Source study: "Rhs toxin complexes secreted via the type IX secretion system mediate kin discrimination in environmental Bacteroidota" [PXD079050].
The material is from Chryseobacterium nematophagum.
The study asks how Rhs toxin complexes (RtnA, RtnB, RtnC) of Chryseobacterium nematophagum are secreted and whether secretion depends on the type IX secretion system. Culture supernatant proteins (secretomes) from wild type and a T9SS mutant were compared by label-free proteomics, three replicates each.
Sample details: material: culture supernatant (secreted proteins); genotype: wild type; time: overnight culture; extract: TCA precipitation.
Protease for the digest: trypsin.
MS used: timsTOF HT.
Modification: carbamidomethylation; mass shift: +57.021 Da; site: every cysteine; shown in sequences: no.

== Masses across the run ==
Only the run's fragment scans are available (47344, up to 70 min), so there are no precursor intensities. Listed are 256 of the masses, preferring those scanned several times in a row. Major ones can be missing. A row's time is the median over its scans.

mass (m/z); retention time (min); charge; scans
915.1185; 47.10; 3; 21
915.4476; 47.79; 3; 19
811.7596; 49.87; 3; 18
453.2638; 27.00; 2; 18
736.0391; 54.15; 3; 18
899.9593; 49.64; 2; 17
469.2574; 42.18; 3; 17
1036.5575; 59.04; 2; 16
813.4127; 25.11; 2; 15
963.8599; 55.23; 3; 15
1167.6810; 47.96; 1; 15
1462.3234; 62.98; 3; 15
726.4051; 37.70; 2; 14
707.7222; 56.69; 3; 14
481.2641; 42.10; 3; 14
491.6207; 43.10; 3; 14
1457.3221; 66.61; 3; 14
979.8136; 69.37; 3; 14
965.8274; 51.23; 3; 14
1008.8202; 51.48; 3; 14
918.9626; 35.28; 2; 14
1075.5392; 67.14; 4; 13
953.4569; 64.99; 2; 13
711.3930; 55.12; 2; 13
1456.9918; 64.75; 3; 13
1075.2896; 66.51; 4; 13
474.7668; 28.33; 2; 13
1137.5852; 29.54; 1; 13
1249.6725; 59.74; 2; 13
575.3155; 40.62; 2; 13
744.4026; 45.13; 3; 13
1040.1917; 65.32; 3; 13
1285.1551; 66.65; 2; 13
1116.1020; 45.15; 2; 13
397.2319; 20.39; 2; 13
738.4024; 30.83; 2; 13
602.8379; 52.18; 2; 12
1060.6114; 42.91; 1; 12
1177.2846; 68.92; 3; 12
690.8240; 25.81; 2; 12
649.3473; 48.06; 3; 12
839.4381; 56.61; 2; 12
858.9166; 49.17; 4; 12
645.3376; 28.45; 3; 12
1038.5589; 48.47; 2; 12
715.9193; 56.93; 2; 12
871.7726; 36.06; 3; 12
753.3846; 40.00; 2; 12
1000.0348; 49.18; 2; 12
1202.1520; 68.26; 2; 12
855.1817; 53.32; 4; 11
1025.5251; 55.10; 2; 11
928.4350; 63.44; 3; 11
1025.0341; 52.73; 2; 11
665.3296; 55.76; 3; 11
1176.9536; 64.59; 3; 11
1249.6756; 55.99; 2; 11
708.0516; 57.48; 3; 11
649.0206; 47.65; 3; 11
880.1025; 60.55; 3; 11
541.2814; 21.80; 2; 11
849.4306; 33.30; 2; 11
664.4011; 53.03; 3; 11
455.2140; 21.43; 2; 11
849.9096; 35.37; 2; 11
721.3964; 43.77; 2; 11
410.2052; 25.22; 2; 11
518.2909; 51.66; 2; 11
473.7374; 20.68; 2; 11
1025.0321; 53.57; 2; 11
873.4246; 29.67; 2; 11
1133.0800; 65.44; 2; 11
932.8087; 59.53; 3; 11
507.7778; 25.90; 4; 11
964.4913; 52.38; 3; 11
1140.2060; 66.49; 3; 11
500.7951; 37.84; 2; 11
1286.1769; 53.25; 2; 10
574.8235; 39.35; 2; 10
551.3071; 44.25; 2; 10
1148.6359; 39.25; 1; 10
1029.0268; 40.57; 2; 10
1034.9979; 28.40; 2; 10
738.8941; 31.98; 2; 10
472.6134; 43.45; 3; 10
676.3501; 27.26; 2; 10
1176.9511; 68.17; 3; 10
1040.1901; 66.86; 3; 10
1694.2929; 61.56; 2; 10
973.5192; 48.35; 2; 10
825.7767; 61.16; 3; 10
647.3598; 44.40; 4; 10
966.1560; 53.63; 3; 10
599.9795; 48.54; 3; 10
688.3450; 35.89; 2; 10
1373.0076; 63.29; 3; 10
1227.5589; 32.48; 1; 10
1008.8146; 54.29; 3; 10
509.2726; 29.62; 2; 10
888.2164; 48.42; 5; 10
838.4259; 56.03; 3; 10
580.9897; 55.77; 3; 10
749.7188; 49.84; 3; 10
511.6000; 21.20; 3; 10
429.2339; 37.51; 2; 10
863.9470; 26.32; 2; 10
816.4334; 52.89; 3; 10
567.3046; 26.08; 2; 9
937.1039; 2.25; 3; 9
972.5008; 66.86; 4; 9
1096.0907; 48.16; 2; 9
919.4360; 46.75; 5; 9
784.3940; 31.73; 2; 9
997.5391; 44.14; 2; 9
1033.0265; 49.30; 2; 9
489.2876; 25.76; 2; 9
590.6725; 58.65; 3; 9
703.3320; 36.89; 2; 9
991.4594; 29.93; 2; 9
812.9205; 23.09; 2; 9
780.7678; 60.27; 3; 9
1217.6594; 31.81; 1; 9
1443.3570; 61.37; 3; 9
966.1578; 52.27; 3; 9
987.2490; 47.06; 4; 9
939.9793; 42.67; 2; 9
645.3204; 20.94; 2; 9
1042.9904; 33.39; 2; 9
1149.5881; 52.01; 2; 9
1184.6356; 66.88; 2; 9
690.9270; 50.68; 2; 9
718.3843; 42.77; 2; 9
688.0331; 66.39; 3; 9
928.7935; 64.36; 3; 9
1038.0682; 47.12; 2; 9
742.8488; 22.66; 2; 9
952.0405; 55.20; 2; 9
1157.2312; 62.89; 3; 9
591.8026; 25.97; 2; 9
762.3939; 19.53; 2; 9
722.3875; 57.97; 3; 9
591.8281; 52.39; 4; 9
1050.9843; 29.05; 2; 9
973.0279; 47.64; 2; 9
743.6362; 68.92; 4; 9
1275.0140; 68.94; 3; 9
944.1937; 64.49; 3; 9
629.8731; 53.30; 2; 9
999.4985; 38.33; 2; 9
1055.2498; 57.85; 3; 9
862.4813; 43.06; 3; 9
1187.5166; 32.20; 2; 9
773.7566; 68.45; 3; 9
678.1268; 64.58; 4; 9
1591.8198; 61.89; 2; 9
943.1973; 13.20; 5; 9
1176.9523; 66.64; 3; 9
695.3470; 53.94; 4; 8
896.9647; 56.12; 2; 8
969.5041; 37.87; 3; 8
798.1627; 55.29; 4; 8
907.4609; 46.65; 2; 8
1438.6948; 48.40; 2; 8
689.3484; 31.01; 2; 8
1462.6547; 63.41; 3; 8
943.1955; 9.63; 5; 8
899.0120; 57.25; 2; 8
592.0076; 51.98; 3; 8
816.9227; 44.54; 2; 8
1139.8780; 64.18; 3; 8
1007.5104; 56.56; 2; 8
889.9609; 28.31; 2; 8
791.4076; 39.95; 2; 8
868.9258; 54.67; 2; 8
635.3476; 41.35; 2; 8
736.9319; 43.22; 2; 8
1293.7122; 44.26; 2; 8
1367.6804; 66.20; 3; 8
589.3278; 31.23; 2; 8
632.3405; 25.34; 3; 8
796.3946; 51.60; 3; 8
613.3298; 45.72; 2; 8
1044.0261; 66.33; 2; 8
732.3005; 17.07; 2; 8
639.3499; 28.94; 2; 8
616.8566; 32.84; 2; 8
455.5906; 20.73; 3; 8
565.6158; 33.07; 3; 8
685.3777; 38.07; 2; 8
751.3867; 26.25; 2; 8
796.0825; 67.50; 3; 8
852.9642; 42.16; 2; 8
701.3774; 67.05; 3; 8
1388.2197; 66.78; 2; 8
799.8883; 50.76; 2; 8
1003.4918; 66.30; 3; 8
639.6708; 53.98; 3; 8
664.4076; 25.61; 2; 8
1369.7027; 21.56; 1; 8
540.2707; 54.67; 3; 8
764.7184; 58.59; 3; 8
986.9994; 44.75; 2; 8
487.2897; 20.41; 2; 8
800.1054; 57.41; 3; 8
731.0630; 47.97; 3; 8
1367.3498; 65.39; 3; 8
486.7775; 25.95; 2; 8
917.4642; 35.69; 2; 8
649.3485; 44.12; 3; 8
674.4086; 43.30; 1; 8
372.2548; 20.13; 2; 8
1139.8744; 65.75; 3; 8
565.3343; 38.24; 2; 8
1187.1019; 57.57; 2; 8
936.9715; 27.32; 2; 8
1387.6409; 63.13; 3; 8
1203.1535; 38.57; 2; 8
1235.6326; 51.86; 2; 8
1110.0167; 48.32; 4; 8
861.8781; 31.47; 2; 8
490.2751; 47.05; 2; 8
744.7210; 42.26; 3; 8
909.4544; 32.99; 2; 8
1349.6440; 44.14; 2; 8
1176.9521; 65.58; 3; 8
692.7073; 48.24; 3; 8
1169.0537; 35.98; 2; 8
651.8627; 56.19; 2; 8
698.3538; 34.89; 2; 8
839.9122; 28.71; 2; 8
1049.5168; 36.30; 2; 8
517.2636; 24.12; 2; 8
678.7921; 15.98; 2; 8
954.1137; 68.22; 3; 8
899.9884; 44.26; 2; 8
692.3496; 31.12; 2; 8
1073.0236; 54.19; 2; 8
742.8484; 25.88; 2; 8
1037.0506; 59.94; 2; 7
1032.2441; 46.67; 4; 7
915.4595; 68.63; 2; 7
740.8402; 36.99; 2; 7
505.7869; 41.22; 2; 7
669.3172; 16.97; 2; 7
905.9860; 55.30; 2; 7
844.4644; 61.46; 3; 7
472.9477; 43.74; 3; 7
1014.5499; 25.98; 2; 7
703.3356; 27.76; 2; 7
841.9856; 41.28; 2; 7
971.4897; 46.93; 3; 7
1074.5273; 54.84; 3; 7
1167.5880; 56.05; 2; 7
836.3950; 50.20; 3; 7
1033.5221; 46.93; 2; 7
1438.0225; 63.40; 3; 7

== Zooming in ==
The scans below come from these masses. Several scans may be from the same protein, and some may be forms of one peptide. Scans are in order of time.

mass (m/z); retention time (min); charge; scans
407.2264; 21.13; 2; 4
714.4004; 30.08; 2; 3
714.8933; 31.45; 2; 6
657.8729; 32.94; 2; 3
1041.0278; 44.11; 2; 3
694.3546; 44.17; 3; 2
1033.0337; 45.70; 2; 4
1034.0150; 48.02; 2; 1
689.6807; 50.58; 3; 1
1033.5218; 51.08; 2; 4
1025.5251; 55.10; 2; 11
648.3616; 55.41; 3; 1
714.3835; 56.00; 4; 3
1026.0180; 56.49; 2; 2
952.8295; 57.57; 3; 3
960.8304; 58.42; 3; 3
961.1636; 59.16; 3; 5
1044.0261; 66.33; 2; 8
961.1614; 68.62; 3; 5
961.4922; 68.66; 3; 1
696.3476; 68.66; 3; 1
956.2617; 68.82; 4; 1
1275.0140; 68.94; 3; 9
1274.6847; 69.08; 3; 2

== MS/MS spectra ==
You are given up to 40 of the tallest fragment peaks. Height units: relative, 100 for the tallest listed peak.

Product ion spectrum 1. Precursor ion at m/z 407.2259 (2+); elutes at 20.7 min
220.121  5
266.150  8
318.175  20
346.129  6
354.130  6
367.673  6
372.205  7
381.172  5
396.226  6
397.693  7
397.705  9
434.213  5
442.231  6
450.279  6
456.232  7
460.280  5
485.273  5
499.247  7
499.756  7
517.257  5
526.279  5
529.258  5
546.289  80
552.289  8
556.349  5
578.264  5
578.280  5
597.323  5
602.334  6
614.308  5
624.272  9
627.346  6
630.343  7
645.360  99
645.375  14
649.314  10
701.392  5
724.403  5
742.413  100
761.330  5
Annotated peaks: 318.175: y3, 546.289: y5, 645.360: y6, 742.413: y7, 529.258: y5-NH3, 442.231: internal-VN(+0.98)IN
Call: APVN(+0.98)INGK, more likely than not; APVNIN(+0.98)GK, less likely

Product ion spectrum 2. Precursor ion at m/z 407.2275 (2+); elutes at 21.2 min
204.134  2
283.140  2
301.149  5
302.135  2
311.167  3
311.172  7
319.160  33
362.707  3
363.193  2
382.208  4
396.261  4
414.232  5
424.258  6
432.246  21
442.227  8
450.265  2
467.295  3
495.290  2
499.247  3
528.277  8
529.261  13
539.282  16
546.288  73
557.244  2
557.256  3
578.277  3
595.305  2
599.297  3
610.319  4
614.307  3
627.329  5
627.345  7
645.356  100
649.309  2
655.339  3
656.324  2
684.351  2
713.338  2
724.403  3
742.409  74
Annotated peaks: 204.134: y2, 319.160: y3, 432.246: y4, 546.288: y5, 645.356: y6, 742.409: y7, 382.208: b4, 495.290: b5, 610.319: b6, 301.149: y3-H2O, 302.135: y3-NH3, 414.232: y4-H2O, 529.261: y5-NH3, 363.193: y7-NH3²⁺, 467.295: a5, 311.172: internal-PVN, 424.258: internal-PVNI, 442.227: internal-VNIN(+0.98), 539.282: internal-PVNIN(+0.98)
Call: APVNIN(+0.98)GK, almost certain

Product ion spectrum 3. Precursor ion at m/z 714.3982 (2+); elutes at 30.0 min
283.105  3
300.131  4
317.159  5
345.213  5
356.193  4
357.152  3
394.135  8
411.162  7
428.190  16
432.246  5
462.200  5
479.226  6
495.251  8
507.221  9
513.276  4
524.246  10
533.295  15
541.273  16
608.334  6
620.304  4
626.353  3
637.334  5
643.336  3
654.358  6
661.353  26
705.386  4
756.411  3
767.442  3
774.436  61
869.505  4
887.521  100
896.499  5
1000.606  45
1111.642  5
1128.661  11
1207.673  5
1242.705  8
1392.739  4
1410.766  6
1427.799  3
Annotated peaks: 345.213: y3, 432.246: y4, 533.295: y5, 661.353: y6, 774.436: y7, 887.521: y8, 1000.606: y9, 1128.661: y10, 1242.705: y11, 300.131: b3, 428.190: b4, 541.273: b5, 654.358: b6, 767.442: b7, 643.336: y6-H2O, 869.505: y8-H2O, 1111.642: y10-NH3, 283.105: b3-NH3, 411.162: b4-NH3, 524.246: b5-NH3, 637.334: b6-NH3, 513.276: a5, 705.386: parent-H2O²⁺, 356.193: internal-NQI, 357.152: internal-NNQ
Call: ANNQIILQTSTPK, almost certain

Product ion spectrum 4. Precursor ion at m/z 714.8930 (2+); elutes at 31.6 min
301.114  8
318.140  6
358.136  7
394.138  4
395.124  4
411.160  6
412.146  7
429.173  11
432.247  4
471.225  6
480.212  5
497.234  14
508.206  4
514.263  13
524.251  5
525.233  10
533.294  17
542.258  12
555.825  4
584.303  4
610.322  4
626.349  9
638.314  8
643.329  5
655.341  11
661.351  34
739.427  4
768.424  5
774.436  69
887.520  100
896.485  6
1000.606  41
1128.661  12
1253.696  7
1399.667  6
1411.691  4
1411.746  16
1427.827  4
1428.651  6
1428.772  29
Against scan 3, this peptide measures about 0.99 Da heavier. Shared peaks include scan 3's y4, y5, y6, y7, y8, y9 and y10. Moved by the same mass: scan 3's b3 to 301.114, b4 to 429.173, b5 to 542.258, b6 to 655.341, b7 to 768.424.
Annotated peaks: 432.247: y4, 533.294: y5, 661.351: y6, 774.436: y7, 887.520: y8, 1000.606: y9, 1128.661: y10, 301.114: b3, 429.173: b4, 542.258: b5, 655.341: b6, 768.424: b7, 896.485: b8, 555.825: y10-H2O²⁺, 411.160: b4-H2O, 412.146: b4-NH3, 524.251: b5-H2O, 525.233: b5-NH3, 638.314: b6-NH3, 514.263: a5, 1428.772: parent, 358.136: internal-N(+0.98)NQ
Call: AN(+0.98)NQIILQTSTPK, more likely than not; ANN(+0.98)QIILQTSTPK, less likely

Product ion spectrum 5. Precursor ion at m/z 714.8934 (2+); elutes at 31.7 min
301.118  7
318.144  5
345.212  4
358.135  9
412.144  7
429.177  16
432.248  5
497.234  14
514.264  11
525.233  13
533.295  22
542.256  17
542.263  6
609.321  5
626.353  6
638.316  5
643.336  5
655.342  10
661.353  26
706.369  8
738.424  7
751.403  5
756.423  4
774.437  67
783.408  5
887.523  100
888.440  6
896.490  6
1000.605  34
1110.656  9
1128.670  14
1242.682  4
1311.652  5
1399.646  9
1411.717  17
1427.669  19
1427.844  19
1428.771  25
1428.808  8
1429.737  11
Against scan 3, the neutral mass is about 0.99 Da heavier. The peaks in common include scan 3's y4, y5, y6, y7, y8, y9, y10 and y11. Moved by the same mass: that scan's b3 to 301.118, b4 to 429.177, b5 to 542.256, b6 to 655.342.
Annotated peaks: 345.212: y3, 432.248: y4, 533.295: y5, 661.353: y6, 774.437: y7, 887.523: y8, 1000.605: y9, 1128.670: y10, 1242.682: y11, 301.118: b3, 429.177: b4, 542.256: b5, 655.342: b6, 896.490: b8, 643.336: y6-H2O, 756.423: y7-H2O, 1110.656: y10-H2O, 412.144: b4-NH3, 525.233: b5-NH3, 638.316: b6-NH3, 751.403: b7-NH3, 514.264: a5, 706.369: parent-NH3²⁺, 1428.771: parent, 358.135: internal-N(+0.98)NQ
Call: AN(+0.98)NQIILQTSTPK, more likely than not; ANN(+0.98)QIILQTSTPK, less likely

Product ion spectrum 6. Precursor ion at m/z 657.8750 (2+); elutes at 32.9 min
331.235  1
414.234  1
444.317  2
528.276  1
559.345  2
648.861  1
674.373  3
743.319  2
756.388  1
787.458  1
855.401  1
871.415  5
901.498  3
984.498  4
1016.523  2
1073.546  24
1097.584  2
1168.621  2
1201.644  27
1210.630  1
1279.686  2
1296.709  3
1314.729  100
Annotated peaks: 331.235: y3, 444.317: y4, 559.345: y5, 674.373: y6, 787.458: y7, 901.498: y8, 1016.523: y9, 1073.546: y10, 1201.644: y11, 414.234: b4, 528.276: b5, 756.388: b7, 871.415: b8, 984.498: b9, 1097.584: b10, 1168.621: b11, 648.861: parent-H2O²⁺, 1314.729: parent
Call: IKGDNIDN(+0.98)ILAK, almost certain

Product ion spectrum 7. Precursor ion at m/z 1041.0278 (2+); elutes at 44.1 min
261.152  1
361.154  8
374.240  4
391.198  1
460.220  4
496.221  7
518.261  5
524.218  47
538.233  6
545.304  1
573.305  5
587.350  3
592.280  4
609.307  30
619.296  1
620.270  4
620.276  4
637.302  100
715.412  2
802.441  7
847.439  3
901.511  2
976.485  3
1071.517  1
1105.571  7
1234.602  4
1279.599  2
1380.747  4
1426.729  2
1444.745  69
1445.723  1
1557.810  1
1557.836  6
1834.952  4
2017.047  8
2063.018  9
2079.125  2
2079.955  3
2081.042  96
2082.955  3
Annotated peaks: 261.152: y2, 374.240: y3, 587.350: y5, 715.412: y6, 802.441: y7, 901.511: y8, 1105.571: y10, 1234.602: y11, 1444.745: y13, 1557.836: y14, 1834.952: y16, 361.154: b3, 524.218: b4, 637.302: b5, 847.439: b7, 976.485: b8, 1279.599: b11, 1380.747: y13-CH4SO, 1426.729: y13-H2O, 460.220: b4-CH4SO, 573.305: b5-CH4SO, 619.296: b5-H2O, 620.276: b5-NH3, 496.221: a4, 609.307: a5, 2081.042: parent, 391.198: internal-NYI
Call: M(+15.99)VNYIPIEGM(+15.99)VSQNVLNK, almost certain

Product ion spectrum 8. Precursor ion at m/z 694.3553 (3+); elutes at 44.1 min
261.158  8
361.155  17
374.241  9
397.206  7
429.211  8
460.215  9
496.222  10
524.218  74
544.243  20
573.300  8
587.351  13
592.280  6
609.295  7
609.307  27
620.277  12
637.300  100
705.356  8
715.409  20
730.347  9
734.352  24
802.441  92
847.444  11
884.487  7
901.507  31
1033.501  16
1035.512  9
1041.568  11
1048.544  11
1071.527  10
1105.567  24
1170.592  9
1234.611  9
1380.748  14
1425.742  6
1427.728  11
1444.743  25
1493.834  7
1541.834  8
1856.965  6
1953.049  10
Same neutral mass as scan 7, in a different charge state and at about the same time. The peaks in common include that scan's y3, y5, y6, y7, y8, y10, y11 and y13.
Annotated peaks: 261.158: y2, 374.241: y3, 587.351: y5, 715.409: y6, 802.441: y7, 901.507: y8, 1048.544: y9, 1105.567: y10, 1234.611: y11, 1444.743: y13, 361.155: b3, 524.218: b4, 637.300: b5, 734.352: b6, 847.444: b7, 1033.501: b9, 884.487: y8-NH3, 1041.568: y10-CH4SO, 609.295: y11-NH3²⁺, 1380.748: y13-CH4SO, 1427.728: y13-NH3, 1493.834: y14-CH4SO, 573.300: b5-CH4SO, 620.277: b5-NH3, 496.222: a4, 609.307: a5, 397.206: internal-PIEG, 429.211: internal-VSQN, 544.243: internal-PIEGM(+15.99)
Call: M(+15.99)VNYIPIEGM(+15.99)VSQNVLNK, almost certain

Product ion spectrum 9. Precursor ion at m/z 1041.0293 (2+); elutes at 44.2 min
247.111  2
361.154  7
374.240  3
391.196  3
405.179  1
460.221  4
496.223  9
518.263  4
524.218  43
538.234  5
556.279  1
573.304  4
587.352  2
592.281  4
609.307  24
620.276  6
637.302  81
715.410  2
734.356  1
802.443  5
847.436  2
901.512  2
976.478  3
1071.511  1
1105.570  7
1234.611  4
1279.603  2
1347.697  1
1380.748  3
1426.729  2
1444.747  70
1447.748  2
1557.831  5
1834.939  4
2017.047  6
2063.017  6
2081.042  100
Same neutral mass as scan 8, in a different charge state and at about the same time. The peaks in common include scan 8's y3, y5, y6, y7, y8, y10, y11 and y13.
Annotated peaks: 374.240: y3, 587.352: y5, 715.410: y6, 802.443: y7, 901.512: y8, 1105.570: y10, 1234.611: y11, 1347.697: y12, 1444.747: y13, 1557.831: y14, 1834.939: y16, 247.111: b2, 361.154: b3, 524.218: b4, 637.302: b5, 734.356: b6, 847.436: b7, 976.478: b8, 1279.603: b11, 1380.748: y13-CH4SO, 1426.729: y13-H2O, 460.221: b4-CH4SO, 573.304: b5-CH4SO, 620.276: b5-NH3, 496.223: a4, 609.307: a5, 2081.042: parent, 391.196: internal-NYI
Call: M(+15.99)VNYIPIEGM(+15.99)VSQNVLNK, almost certain

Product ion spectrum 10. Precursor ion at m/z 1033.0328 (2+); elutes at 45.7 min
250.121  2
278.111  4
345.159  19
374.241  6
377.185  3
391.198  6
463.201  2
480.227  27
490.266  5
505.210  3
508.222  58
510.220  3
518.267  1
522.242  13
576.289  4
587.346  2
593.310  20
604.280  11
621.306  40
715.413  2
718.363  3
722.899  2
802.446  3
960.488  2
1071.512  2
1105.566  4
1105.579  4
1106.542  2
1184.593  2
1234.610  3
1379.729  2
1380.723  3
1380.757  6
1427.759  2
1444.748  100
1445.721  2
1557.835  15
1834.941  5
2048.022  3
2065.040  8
Relative to scan 7, the neutral mass is about 15.99 Da lighter. Recurring here: scan 7's y5, y6, y7, y10, y11, y13, y14 and y16. Moved by the same mass: that scan's b3 to 345.159, b4 to 508.222, b5 to 621.306, b8 to 960.488.
Annotated peaks: 374.241: y3, 587.346: y5, 715.413: y6, 802.446: y7, 1105.566: y10, 1234.610: y11, 1444.748: y13, 1557.835: y14, 1834.941: y16, 345.159: b3, 508.222: b4, 621.306: b5, 718.363: b6, 960.488: b8, 1380.757: y13-CH4SO, 604.280: b5-NH3, 480.227: a4, 593.310: a5, 2065.040: parent, 250.121: internal-NY-CO, 278.111: internal-NY, 377.185: internal-VNY, 391.198: internal-NYI, 490.266: internal-VNYI
Call: MVNYIPIEGM(+15.99)VSQNVLNK, almost certain

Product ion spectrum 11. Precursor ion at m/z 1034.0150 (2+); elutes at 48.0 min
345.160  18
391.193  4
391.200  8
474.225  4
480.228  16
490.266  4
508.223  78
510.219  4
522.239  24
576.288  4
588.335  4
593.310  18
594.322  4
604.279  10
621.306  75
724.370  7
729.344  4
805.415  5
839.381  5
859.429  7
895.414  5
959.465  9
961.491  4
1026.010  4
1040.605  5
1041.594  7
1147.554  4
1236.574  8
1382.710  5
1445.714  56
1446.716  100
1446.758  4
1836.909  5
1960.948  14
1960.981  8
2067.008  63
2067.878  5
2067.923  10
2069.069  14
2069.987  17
Annotated peaks: 588.335: y5, 1236.574: y11, 1446.716: y13, 1836.909: y16, 345.160: b3, 508.223: b4, 621.306: b5, 1382.710: y13-CH4SO, 604.279: b5-NH3, 480.228: a4, 593.310: a5, 2067.008: parent, 391.200: internal-NYI, 490.266: internal-VNYI
Call: MVNYIPIEGM(+15.99)VSQ(+0.98)NVLN(+0.98)K, about even; MVNYIPIEGM(+15.99)VSQ(+0.98)N(+0.98)VLNK, about even

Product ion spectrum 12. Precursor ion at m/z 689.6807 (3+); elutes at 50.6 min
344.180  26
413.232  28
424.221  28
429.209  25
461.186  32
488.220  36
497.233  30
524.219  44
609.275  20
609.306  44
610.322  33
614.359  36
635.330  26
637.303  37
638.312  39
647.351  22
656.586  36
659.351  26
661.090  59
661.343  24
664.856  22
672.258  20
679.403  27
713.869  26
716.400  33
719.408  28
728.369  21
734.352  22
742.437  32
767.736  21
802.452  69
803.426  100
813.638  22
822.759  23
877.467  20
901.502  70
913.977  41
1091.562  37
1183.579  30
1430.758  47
Annotated peaks: no assignments
Call: none found

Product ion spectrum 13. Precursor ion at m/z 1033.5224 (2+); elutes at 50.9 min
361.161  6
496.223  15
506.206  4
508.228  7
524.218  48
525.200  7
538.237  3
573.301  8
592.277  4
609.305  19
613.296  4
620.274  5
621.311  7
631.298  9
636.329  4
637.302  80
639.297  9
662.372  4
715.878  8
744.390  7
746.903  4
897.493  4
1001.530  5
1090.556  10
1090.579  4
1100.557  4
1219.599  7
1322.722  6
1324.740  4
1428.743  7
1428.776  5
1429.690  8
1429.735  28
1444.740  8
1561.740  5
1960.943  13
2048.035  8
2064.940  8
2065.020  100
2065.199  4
Annotated peaks: 1090.556: y10, 1219.599: y11, 1429.735: y13, 524.218: b4, 637.302: b5, 506.206: b4-H2O, 573.301: b5-CH4SO, 620.274: b5-NH3, 496.223: a4, 609.305: a5
Call: M(+15.99)VNYIPIEGMVSQ(+0.98)NVLNK, less likely; M(+15.99)VNYIPIEGMVSQNVLN(+0.98)K, less likely; M(+15.99)VNYIPIEGMVSQN(+0.98)VLNK, less likely

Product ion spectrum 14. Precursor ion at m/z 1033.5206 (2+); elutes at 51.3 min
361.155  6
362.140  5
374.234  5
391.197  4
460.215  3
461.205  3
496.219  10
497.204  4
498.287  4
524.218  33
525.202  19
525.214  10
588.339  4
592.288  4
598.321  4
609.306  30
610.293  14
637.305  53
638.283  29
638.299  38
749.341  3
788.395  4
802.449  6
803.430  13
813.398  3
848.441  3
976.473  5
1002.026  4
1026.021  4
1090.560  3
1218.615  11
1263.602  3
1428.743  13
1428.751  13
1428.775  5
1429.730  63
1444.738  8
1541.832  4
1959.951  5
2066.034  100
Against scan 7, this peptide measures about 15.01 Da lighter. Shared peaks include that scan's b3, b4, b5, b8 and y3. Moved by the same mass: that scan's y10 to 1090.560, y13 to 1429.730.
Annotated peaks: 374.234: y3, 588.339: y5, 803.430: y7, 1090.560: y10, 610.293: y11²⁺, 1429.730: y13, 361.155: b3, 524.218: b4, 637.305: b5, 976.473: b8, 1263.602: b11, 609.306: a5, 2066.034: parent, 391.197: internal-NYI
Call: M(+15.99)VNYIPIEGMVSQN(+0.98)VLNK, about even; M(+15.99)VNYIPIEGMVSQNVLN(+0.98)K, less likely; M(+15.99)VNYIPIEGMVSQ(+0.98)NVLNK, less likely

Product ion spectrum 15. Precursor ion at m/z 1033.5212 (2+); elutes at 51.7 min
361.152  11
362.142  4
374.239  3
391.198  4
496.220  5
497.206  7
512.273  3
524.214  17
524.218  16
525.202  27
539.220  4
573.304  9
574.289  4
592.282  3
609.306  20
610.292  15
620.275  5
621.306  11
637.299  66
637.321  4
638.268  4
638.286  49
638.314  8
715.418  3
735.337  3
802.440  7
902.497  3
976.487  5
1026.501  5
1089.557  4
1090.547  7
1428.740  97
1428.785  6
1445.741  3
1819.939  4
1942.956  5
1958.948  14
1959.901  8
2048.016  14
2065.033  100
Compared with scan 10, the neutral mass is about 0.98 Da heavier. The peaks in common include that scan's y3, y6 and y7.
Annotated peaks: 374.239: y3, 715.418: y6, 802.440: y7, 1089.557: y10, 1428.740: y13, 1819.939: y16, 362.142: b3, 525.202: b4, 638.286: b5, 735.337: b6, 574.289: b5-CH4SO, 620.275: b5-H2O, 497.206: a4, 610.292: a5
Call: M(+15.99)VN(+0.98)YIPIEGMVSQNVLNK, more likely than not; M(+15.99)VNYIPIEGMVSQNVLNK as its M+1 isotope, less likely

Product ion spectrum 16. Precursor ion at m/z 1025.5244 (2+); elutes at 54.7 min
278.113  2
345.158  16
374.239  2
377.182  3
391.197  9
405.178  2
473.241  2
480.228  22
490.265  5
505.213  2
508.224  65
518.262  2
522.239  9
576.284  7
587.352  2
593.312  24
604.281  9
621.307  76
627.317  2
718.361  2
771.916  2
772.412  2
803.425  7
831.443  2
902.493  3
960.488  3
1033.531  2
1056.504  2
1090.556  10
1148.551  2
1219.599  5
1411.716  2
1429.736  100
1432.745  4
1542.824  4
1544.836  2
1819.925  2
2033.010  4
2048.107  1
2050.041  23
Against scan 10, this peptide measures about 15.02 Da lighter. Recurring here: scan 10's b3, b4, b5, b6, b8, y3 and y5. Shifted by that mass: scan 10's y10 to 1090.556, y11 to 1219.599, y13 to 1429.736, y14 to 1542.824, y16 to 1819.925.
Annotated peaks: 374.239: y3, 587.352: y5, 803.425: y7, 902.493: y8, 1033.531: y9, 1090.556: y10, 1219.599: y11, 1429.736: y13, 1542.824: y14, 771.916: y14²⁺, 1819.925: y16, 345.158: b3, 508.224: b4, 621.307: b5, 718.361: b6, 831.443: b7, 960.488: b8, 1148.551: b10, 1411.716: y13-H2O, 604.281: b5-NH3, 480.228: a4, 593.312: a5, 2050.041: parent, 278.113: internal-NY, 377.182: internal-VNY, 391.197: internal-NYI, 490.265: internal-VNYI, 627.317: internal-PIEGMV, 772.412: y14²⁺+i
Call: MVNYIPIEGMVSQ(+0.98)NVLNK, highly likely

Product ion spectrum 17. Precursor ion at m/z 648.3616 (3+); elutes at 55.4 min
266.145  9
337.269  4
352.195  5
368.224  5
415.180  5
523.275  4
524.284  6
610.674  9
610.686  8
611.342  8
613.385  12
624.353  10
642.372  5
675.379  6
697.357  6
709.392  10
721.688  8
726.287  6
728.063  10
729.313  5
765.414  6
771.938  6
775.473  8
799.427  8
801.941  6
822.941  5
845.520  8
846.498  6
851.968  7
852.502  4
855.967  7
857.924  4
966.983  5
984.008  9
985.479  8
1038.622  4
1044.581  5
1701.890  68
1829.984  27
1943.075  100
Annotated peaks: 845.520: y8, 765.414: y14²⁺, 822.941: y15²⁺, 1701.890: y16, 1829.984: y17, 985.479: b9, 642.372: y12-H2O²⁺, 1943.075: parent
Call: IKGDN(+0.98)IDN(+0.98)ILAKIEAVSK, about even

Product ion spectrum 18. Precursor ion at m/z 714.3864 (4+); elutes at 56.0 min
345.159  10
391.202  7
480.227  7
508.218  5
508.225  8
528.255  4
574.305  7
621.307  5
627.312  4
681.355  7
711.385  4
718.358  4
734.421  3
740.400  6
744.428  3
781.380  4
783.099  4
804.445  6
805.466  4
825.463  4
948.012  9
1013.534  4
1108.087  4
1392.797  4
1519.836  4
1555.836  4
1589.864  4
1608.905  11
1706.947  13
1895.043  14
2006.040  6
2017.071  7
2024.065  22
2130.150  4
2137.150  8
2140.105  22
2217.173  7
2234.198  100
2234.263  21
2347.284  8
Relative to scan 10, the neutral mass is about 789.47 Da heavier. Recurring here: scan 10's b3, b4, b5 and b6. Moved by the same mass: that scan's y11 to 2024.065 (y18 here), y13 to 2234.198 (y20 here), y14 to 2347.284 (y21 here).
Annotated peaks: 711.385: y6, 1392.797: y12, 804.445: y14²⁺, 1706.947: y15, 948.012: y17²⁺, 2024.065: y18, 2137.150: y19, 2234.198: y20, 2347.284: y21, 783.099: y21³⁺, 345.159: b3, 508.225: b4, 621.307: b5, 718.358: b6, 1589.864: y14-H2O, 2006.040: y18-H2O, 2217.173: y20-NH3, 480.227: a4
Call: MVNYIPIEGMVSQNVLNKIHNIEAK, highly likely

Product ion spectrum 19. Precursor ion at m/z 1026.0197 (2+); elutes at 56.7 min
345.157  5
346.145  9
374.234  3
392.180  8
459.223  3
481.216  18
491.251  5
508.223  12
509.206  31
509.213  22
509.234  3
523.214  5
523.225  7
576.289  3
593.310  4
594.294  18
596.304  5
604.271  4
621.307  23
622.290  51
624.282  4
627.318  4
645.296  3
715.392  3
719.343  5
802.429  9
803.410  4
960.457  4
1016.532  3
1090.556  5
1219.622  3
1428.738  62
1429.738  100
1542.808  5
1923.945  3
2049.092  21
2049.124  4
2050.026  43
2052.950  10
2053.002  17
Annotated peaks: 374.234: y3, 1090.556: y10, 1429.738: y13, 1542.808: y14, 346.145: b3, 509.206: b4, 622.290: b5, 719.343: b6, 604.271: b5-H2O, 594.294: a5, 392.180: internal-N(+0.98)YI, 491.251: internal-VN(+0.98)YI, 627.318: internal-PIEGMV
Call: MVN(+0.98)YIPIEGMVSQ(+0.98)NVLNK, about even; MVN(+0.98)YIPIEGMVSQN(+0.98)VLNK, less likely; MVN(+0.98)YIPIEGMVSQNVLN(+0.98)K, less likely

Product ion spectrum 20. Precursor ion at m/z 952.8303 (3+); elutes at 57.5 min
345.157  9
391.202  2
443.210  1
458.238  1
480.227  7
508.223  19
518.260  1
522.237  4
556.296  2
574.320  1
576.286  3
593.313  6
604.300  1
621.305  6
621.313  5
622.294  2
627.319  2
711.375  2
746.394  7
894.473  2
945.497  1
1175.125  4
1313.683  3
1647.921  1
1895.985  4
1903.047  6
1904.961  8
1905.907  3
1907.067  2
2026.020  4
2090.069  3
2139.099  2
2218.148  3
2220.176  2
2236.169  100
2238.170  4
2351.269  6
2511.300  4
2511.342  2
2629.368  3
Annotated peaks: 574.320: y5, 711.375: y6, 2026.020: y18, 2139.099: y19, 2236.169: y20, 1175.125: y21²⁺, 1313.683: y23²⁺, 345.157: b3, 508.223: b4, 621.305: b5, 2218.148: y20-H2O, 480.227: a4, 593.313: a5, 627.319: internal-PIEGMV
Call: MVNYIPIEGMVSQ(+0.98)N(+0.98)VLNKIHNIEAK, less likely; MVNYIPIEGMVSQ(+0.98)NVLN(+0.98)KIHNIEAK, less likely; MVNYIPIEGMVSQN(+0.98)VLN(+0.98)KIHNIEAK, less likely

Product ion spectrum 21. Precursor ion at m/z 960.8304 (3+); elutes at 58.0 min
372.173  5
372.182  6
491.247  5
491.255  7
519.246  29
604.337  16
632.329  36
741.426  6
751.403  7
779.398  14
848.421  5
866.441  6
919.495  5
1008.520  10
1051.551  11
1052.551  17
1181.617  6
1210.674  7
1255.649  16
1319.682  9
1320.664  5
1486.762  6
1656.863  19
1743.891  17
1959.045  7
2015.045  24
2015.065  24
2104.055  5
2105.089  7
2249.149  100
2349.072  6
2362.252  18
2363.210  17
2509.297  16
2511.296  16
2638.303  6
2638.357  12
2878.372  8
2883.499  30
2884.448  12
Annotated peaks: 741.426: y7, 1486.762: y14, 1656.863: y16, 1743.891: y17, 2015.065: y20, 1051.551: y21²⁺, 2249.149: y22, 2362.252: y23, 1181.617: y23²⁺, 2509.297: y24, 2638.357: y25, 1319.682: y25²⁺, 372.173: b3, 519.246: b4, 632.329: b5, 779.398: b6, 866.441: b7, 848.421: b7-H2O, 491.247: a4, 604.337: a5, 751.403: a6
Call: LEEFIFSGTISGIYDPNGKAPVNINGK, highly likely

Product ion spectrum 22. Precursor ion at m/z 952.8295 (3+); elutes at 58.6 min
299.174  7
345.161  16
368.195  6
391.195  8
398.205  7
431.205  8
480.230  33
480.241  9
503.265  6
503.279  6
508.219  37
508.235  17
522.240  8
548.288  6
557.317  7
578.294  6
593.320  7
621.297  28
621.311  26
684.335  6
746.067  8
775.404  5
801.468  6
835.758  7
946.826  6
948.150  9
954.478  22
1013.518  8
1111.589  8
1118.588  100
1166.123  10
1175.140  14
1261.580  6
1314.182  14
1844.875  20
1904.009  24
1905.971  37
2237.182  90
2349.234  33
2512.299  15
Annotated peaks: 1013.518: y18²⁺, 1118.588: y20²⁺, 2349.234: y21, 1175.140: y21²⁺, 2512.299: y22, 345.161: b3, 508.219: b4, 621.311: b5, 1166.123: y21-H2O²⁺, 480.230: a4, 946.826: parent-H2O³⁺, 391.195: internal-NYI
Call: MVNYIPIEGMVSQ(+0.98)NVLNKIHN(+0.98)IEAK, less likely; MVNYIPIEGMVSQ(+0.98)N(+0.98)VLNKIHNIEAK, less likely; MVNYIPIEGMVSQN(+0.98)VLNKIHN(+0.98)IEAK, less likely; MVNYIPIEGMVSQ(+0.98)NVLN(+0.98)KIHNIEAK, less likely

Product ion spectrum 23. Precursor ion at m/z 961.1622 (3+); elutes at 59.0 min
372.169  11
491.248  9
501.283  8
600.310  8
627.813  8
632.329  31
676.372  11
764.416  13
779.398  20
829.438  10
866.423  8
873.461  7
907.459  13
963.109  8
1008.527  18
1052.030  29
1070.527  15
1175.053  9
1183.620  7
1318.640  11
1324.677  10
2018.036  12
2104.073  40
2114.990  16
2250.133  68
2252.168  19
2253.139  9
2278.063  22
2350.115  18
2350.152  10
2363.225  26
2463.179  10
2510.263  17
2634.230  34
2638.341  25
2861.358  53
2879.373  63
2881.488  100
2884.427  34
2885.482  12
Compared with scan 21, the neutral mass is about 1.00 Da heavier. Recurring here: that scan's b5, b6 and b7. Shifted by that mass, divided by the ion's charge: that scan's y21²⁺ to 1052.030, y22 to 2250.133, y23 to 2363.225, y24 to 2510.263.
Annotated peaks: 1324.677: y13, 829.438: y16²⁺, 1008.527: y20²⁺, 1052.030: y21²⁺, 2250.133: y22, 2363.225: y23, 2510.263: y24, 632.329: b5, 779.398: b6, 866.423: b7, 1070.527: b20²⁺
Call: LEEFIFSGTISGIYDPNGKAPVNIN(+0.98)GK, about even; LEEFIFSGTISGIYDPN(+0.98)GKAPVNINGK, less likely; LEEFIFSGTISGIYDPNGKAPVN(+0.98)INGK, less likely

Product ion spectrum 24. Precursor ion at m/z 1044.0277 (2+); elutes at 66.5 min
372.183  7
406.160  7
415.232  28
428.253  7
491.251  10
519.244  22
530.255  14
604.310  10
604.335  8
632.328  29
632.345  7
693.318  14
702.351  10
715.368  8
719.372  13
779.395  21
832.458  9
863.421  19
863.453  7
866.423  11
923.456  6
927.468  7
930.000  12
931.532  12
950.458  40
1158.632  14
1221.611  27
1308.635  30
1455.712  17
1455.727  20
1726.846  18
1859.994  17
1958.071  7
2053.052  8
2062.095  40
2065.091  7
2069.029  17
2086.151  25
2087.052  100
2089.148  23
Relative to scan 21, this peptide measures about 793.43 Da lighter. Recurring here: that scan's b3, b4, b5, b6 and b7. Shifted by that mass: that scan's y14 to 693.318 (y6 here), y16 to 863.421 (y8 here), y17 to 950.458 (y9 here), y20 to 1221.611 (y12 here), y22 to 1455.712 (y14 here).
Annotated peaks: 415.232: y4, 530.255: y5, 693.318: y6, 863.421: y8, 950.458: y9, 1221.611: y12, 1308.635: y13, 1455.712: y14, 372.183: b3, 519.244: b4, 632.328: b5, 779.395: b6, 866.423: b7, 923.456: b8, 491.251: a4, 604.335: a5, 406.160: internal-EEF
Call: LEEFIFSGTISGIYDPNGK, almost certain

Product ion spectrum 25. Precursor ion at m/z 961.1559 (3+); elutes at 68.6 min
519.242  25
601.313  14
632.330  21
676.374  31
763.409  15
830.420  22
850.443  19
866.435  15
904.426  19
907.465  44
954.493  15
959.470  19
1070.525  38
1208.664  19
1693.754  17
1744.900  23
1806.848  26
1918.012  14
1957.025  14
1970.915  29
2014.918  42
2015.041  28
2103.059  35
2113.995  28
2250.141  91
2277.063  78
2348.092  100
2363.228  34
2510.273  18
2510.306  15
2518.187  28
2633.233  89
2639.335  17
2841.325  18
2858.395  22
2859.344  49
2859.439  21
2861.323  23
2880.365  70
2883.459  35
Annotated peaks: 1744.900: y17, 2103.059: y21, 2250.141: y22, 2363.228: y23, 2510.306: y24, 2639.335: y25, 519.242: b4, 632.330: b5, 866.435: b7, 1070.525: b20²⁺
Call: LEEFIFSGTISGIYDPNGKAPVNIN(+0.98)GK, less likely; LEEFIFSGTISGIYDPN(+0.98)GKAPVNINGK, less likely; LEEFIFSGTISGIYDPNGKAPVN(+0.98)INGK, less likely

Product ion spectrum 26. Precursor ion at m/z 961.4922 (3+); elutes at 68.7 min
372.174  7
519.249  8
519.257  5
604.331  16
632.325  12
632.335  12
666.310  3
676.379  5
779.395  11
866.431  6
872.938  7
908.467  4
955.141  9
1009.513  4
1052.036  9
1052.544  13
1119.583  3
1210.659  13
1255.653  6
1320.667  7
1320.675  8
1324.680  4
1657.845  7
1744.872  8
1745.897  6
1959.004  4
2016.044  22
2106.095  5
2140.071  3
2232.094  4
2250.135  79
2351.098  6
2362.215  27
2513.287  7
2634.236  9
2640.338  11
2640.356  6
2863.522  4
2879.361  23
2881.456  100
Annotated peaks: 1324.680: y13, 1657.845: y16, 1744.872: y17, 872.938: y17²⁺, 1959.004: y19, 2016.044: y20, 1052.036: y21²⁺, 2250.135: y22, 1255.653: y24²⁺, 372.174: b3, 519.249: b4, 632.325: b5, 779.395: b6, 866.431: b7, 2140.071: b20, 2232.094: y22-H2O, 1119.583: b10-H2O, 604.331: a5, 955.141: parent-H2O³⁺, 2881.456: parent, 1052.544: y21²⁺+i
Call: LEEFIFSGTISGIYDPNGKAPVNIN(+0.98)GK as its M+1 isotope, more likely than not; LEEFIFSGTISGIYDPNGKAPVN(+0.98)INGK as its M+1 isotope, less likely

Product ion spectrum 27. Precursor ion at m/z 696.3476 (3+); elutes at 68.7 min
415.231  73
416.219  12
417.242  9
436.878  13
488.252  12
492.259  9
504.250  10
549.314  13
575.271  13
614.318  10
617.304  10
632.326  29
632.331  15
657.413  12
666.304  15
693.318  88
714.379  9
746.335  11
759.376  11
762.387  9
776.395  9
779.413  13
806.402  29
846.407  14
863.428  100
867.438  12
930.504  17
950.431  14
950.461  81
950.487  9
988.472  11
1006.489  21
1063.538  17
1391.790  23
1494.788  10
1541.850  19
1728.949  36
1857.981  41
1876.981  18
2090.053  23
Same neutral mass as scan 24, at another charge, but 2 min later. Shared peaks include that scan's b5, b6, y4, y6, y8 and y9.
Annotated peaks: 415.231: y4, 693.318: y6, 806.402: y7, 863.428: y8, 950.461: y9, 1063.538: y10, 632.331: b5, 779.413: b6, 846.407: y8-NH3, 776.395: y15-NH3²⁺, 614.318: b5-H2O, 1006.489: b9-H2O
Call: LEEFIFSGTISGIYDPNGK, highly likely

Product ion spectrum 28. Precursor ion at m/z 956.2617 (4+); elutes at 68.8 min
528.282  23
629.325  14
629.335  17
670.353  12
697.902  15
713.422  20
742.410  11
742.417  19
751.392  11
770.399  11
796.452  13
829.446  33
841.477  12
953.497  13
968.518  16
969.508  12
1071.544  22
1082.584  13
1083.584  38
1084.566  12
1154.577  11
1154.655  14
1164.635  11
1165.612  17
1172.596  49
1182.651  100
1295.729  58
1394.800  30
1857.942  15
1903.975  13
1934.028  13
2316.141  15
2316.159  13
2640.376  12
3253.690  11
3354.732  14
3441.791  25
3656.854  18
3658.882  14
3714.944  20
Annotated peaks: 528.282: y4, 629.325: y5, 742.410: y6, 829.446: y7, 1071.544: y9, 1172.596: y10, 2640.376: y24, 713.422: b7, 841.477: b8, 1083.584: b10, 1182.651: b11, 1295.729: b12, 1394.800: b13, 3441.791: b32, 1154.577: y10-H2O, 1164.635: b11-H2O, 1165.612: b11-NH3, 1934.028: b18-H2O, 3658.882: b34-NH3, 1154.655: a11
Call: TIGNITLQQNVIVLNDQSIASVSQITNQSLTFAYK, highly likely

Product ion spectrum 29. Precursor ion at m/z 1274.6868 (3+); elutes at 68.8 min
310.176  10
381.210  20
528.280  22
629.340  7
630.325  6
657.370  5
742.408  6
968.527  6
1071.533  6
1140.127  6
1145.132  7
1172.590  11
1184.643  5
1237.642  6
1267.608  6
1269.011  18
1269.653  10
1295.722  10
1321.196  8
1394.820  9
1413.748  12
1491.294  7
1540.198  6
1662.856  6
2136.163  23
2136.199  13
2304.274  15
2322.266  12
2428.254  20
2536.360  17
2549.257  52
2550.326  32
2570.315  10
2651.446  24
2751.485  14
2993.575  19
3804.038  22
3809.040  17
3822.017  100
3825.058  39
Same neutral mass as scan 28, at another charge and at about the same time. Recurring here: that scan's b12, b13, y4, y5, y6, y9 and y10.
Annotated peaks: 310.176: y2, 381.210: y3, 528.280: y4, 629.340: y5, 742.408: y6, 1071.533: y9, 1172.590: y10, 1413.748: y12, 2428.254: y22, 1491.294: y27²⁺, 1295.722: b12, 1394.820: b13, 2136.163: b20, 2322.266: b22, 2751.485: b26, 2993.575: b28, 2304.274: b22-H2O, 1269.011: parent-NH3³⁺, 3822.017: parent
Call: TIGNITLQQNVIVLNDQSIASVSQITNQSLTFAYK, highly likely

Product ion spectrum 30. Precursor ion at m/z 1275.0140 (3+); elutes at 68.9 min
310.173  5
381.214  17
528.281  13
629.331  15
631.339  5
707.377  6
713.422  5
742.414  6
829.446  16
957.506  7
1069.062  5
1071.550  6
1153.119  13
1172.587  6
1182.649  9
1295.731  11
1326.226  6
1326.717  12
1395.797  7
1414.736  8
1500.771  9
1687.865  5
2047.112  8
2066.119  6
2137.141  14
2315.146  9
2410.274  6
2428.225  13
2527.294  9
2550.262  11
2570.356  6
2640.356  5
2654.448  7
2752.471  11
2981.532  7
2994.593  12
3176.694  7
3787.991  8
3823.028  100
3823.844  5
Annotated peaks: 310.173: y2, 381.214: y3, 528.281: y4, 629.331: y5, 742.414: y6, 829.446: y7, 957.506: y8, 1071.550: y9, 1172.587: y10, 707.377: y12²⁺, 1500.771: y13, 2315.146: y21, 2428.225: y22, 2527.294: y23, 2640.356: y24, 2981.532: y27, 713.422: b7, 1182.649: b11, 1295.731: b12, 2047.112: b19-H2O, 3176.694: b30-NH3
Call: TIGNITLQQNVIVLNDQSIASVSQITNQSLTFAYK as its M+1 isotope, more likely than not

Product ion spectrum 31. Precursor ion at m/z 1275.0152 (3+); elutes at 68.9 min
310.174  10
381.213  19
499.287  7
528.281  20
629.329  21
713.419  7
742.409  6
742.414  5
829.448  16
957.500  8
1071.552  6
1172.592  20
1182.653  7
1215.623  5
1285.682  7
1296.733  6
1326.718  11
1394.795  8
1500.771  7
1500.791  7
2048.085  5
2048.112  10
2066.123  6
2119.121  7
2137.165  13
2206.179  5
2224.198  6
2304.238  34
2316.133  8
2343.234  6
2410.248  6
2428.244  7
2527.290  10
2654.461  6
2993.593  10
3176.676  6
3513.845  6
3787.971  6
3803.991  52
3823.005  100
Annotated peaks: 310.174: y2, 381.213: y3, 528.281: y4, 629.329: y5, 742.414: y6, 829.448: y7, 957.500: y8, 1071.552: y9, 1172.592: y10, 1285.682: y11, 1500.771: y13, 2428.244: y22, 2527.290: y23, 499.287: b5, 713.419: b7, 1182.653: b11, 1394.795: b13, 2993.593: b28, 2410.248: y22-H2O, 2048.112: b19-NH3, 2119.121: b20-NH3, 2206.179: b21-NH3, 2304.238: b22-H2O, 3176.676: b30-NH3
Call: TIGNITLQQNVIVLNDQSIASVSQITNQSLTFAYK as its M+1 isotope, about even; TIGNITLQQNVIVLNDQ(+0.98)SIASVSQITNQSLTFAYK, less likely; TIGNITLQQNVIVLN(+0.98)DQSIASVSQITNQSLTFAYK, less likely

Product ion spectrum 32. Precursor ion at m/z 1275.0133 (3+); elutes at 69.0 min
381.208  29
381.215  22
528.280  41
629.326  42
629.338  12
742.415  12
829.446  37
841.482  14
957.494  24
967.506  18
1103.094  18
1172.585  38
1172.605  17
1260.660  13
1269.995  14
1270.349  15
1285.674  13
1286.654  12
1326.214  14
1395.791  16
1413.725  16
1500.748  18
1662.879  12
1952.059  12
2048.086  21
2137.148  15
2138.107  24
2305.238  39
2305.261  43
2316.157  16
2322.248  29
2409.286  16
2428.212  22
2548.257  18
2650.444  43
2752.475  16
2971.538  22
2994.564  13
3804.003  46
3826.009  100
Annotated peaks: 381.215: y3, 528.280: y4, 629.326: y5, 742.415: y6, 829.446: y7, 957.494: y8, 1172.585: y10, 1285.674: y11, 1413.725: y12, 1500.748: y13, 2428.212: y22, 1662.879: y30²⁺, 841.482: b8, 1395.791: b13, 2137.148: b20, 2752.475: b26, 2994.564: b28, 2048.086: b19-H2O, 2305.238: b22-H2O
Call: TIGNITLQQ(+0.98)NVIVLNDQSIASVSQITNQSLTFAYK, about even; TIGNITLQQN(+0.98)VIVLNDQSIASVSQITNQSLTFAYK, less likely

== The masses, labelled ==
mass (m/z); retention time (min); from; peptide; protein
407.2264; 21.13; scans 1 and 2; APVNIN(+0.98)GK; DUF4403 family protein (A0A3M7LI18)
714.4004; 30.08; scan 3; ANNQIILQTSTPK; DUF4403 family protein (A0A3M7LI18)
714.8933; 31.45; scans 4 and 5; AN(+0.98)NQIILQTSTPK (site uncertain); DUF4403 family protein (A0A3M7LI18)
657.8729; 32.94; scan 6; IKGDNIDN(+0.98)ILAK; DUF4403 family protein (A0A3M7LI18)
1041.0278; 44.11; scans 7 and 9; M(+15.99)VNYIPIEGM(+15.99)VSQNVLNK; DUF4403 family protein (A0A3M7LI18)
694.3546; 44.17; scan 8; M(+15.99)VNYIPIEGM(+15.99)VSQNVLNK; DUF4403 family protein (A0A3M7LI18)
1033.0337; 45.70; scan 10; MVNYIPIEGM(+15.99)VSQNVLNK; DUF4403 family protein (A0A3M7LI18)
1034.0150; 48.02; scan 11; MVNYIPIEGM(+15.99)VSQ(+0.98)NVLN(+0.98)K (site uncertain); DUF4403 family protein (A0A3M7LI18)
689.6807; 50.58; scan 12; unknown; -
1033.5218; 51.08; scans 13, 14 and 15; M(+15.99)VN(+0.98)YIPIEGMVSQNVLNK (modification uncertain); DUF4403 family protein (A0A3M7LI18)
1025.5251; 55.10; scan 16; MVNYIPIEGMVSQ(+0.98)NVLNK; DUF4403 family protein (A0A3M7LI18)
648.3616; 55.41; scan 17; IKGDN(+0.98)IDN(+0.98)ILAKIEAVSK (only a guess); DUF4403 family protein (A0A3M7LI18), if the peptide is right
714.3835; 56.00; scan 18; MVNYIPIEGMVSQNVLNKIHNIEAK; DUF4403 family protein (A0A3M7LI18)
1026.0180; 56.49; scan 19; MVN(+0.98)YIPIEGMVSQ(+0.98)NVLNK (only a guess); DUF4403 family protein (A0A3M7LI18), if the peptide is right
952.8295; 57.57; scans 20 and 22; MVNYIPIEGMVSQ(+0.98)N(+0.98)VLNKIHNIEAK (only a guess); DUF4403 family protein (A0A3M7LI18), if the peptide is right
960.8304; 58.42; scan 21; LEEFIFSGTISGIYDPNGKAPVNINGK; DUF4403 family protein (A0A3M7LI18)
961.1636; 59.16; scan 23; LEEFIFSGTISGIYDPNGKAPVNIN(+0.98)GK (site uncertain); DUF4403 family protein (A0A3M7LI18)
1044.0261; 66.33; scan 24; LEEFIFSGTISGIYDPNGK; DUF4403 family protein (A0A3M7LI18)
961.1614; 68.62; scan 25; LEEFIFSGTISGIYDPNGKAPVNIN(+0.98)GK (only a guess); DUF4403 family protein (A0A3M7LI18), if the peptide is right
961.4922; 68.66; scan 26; LEEFIFSGTISGIYDPNGKAPVNIN(+0.98)GK as its M+1 isotope (uncertain); DUF4403 family protein (A0A3M7LI18)
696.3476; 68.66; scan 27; LEEFIFSGTISGIYDPNGK; DUF4403 family protein (A0A3M7LI18)
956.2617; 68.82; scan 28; TIGNITLQQNVIVLNDQSIASVSQITNQSLTFAYK; DUF4403 family protein (A0A3M7LI18)
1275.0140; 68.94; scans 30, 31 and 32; TIGNITLQQNVIVLNDQSIASVSQITNQSLTFAYK as its M+1 isotope (uncertain); DUF4403 family protein (A0A3M7LI18), if the peptide is right
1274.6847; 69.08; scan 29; TIGNITLQQNVIVLNDQSIASVSQITNQSLTFAYK; DUF4403 family protein (A0A3M7LI18)

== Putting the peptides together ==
- Scans 1, 2, 3, 4, 5, 6, 7, 8, 9, 10, 11, 15, 16, 18, 21, 23, 24, 26, 27, 28, 29 and 31: 8 peptides of DUF4403 family protein (D1632_02545, A0A3M7LI18). These scans cover residues 57-91, 109-120 and 127-191 of its 443 residues. Scans 13, 14, 17, 19, 20, 22, 25, 30 and 32 may belong here too.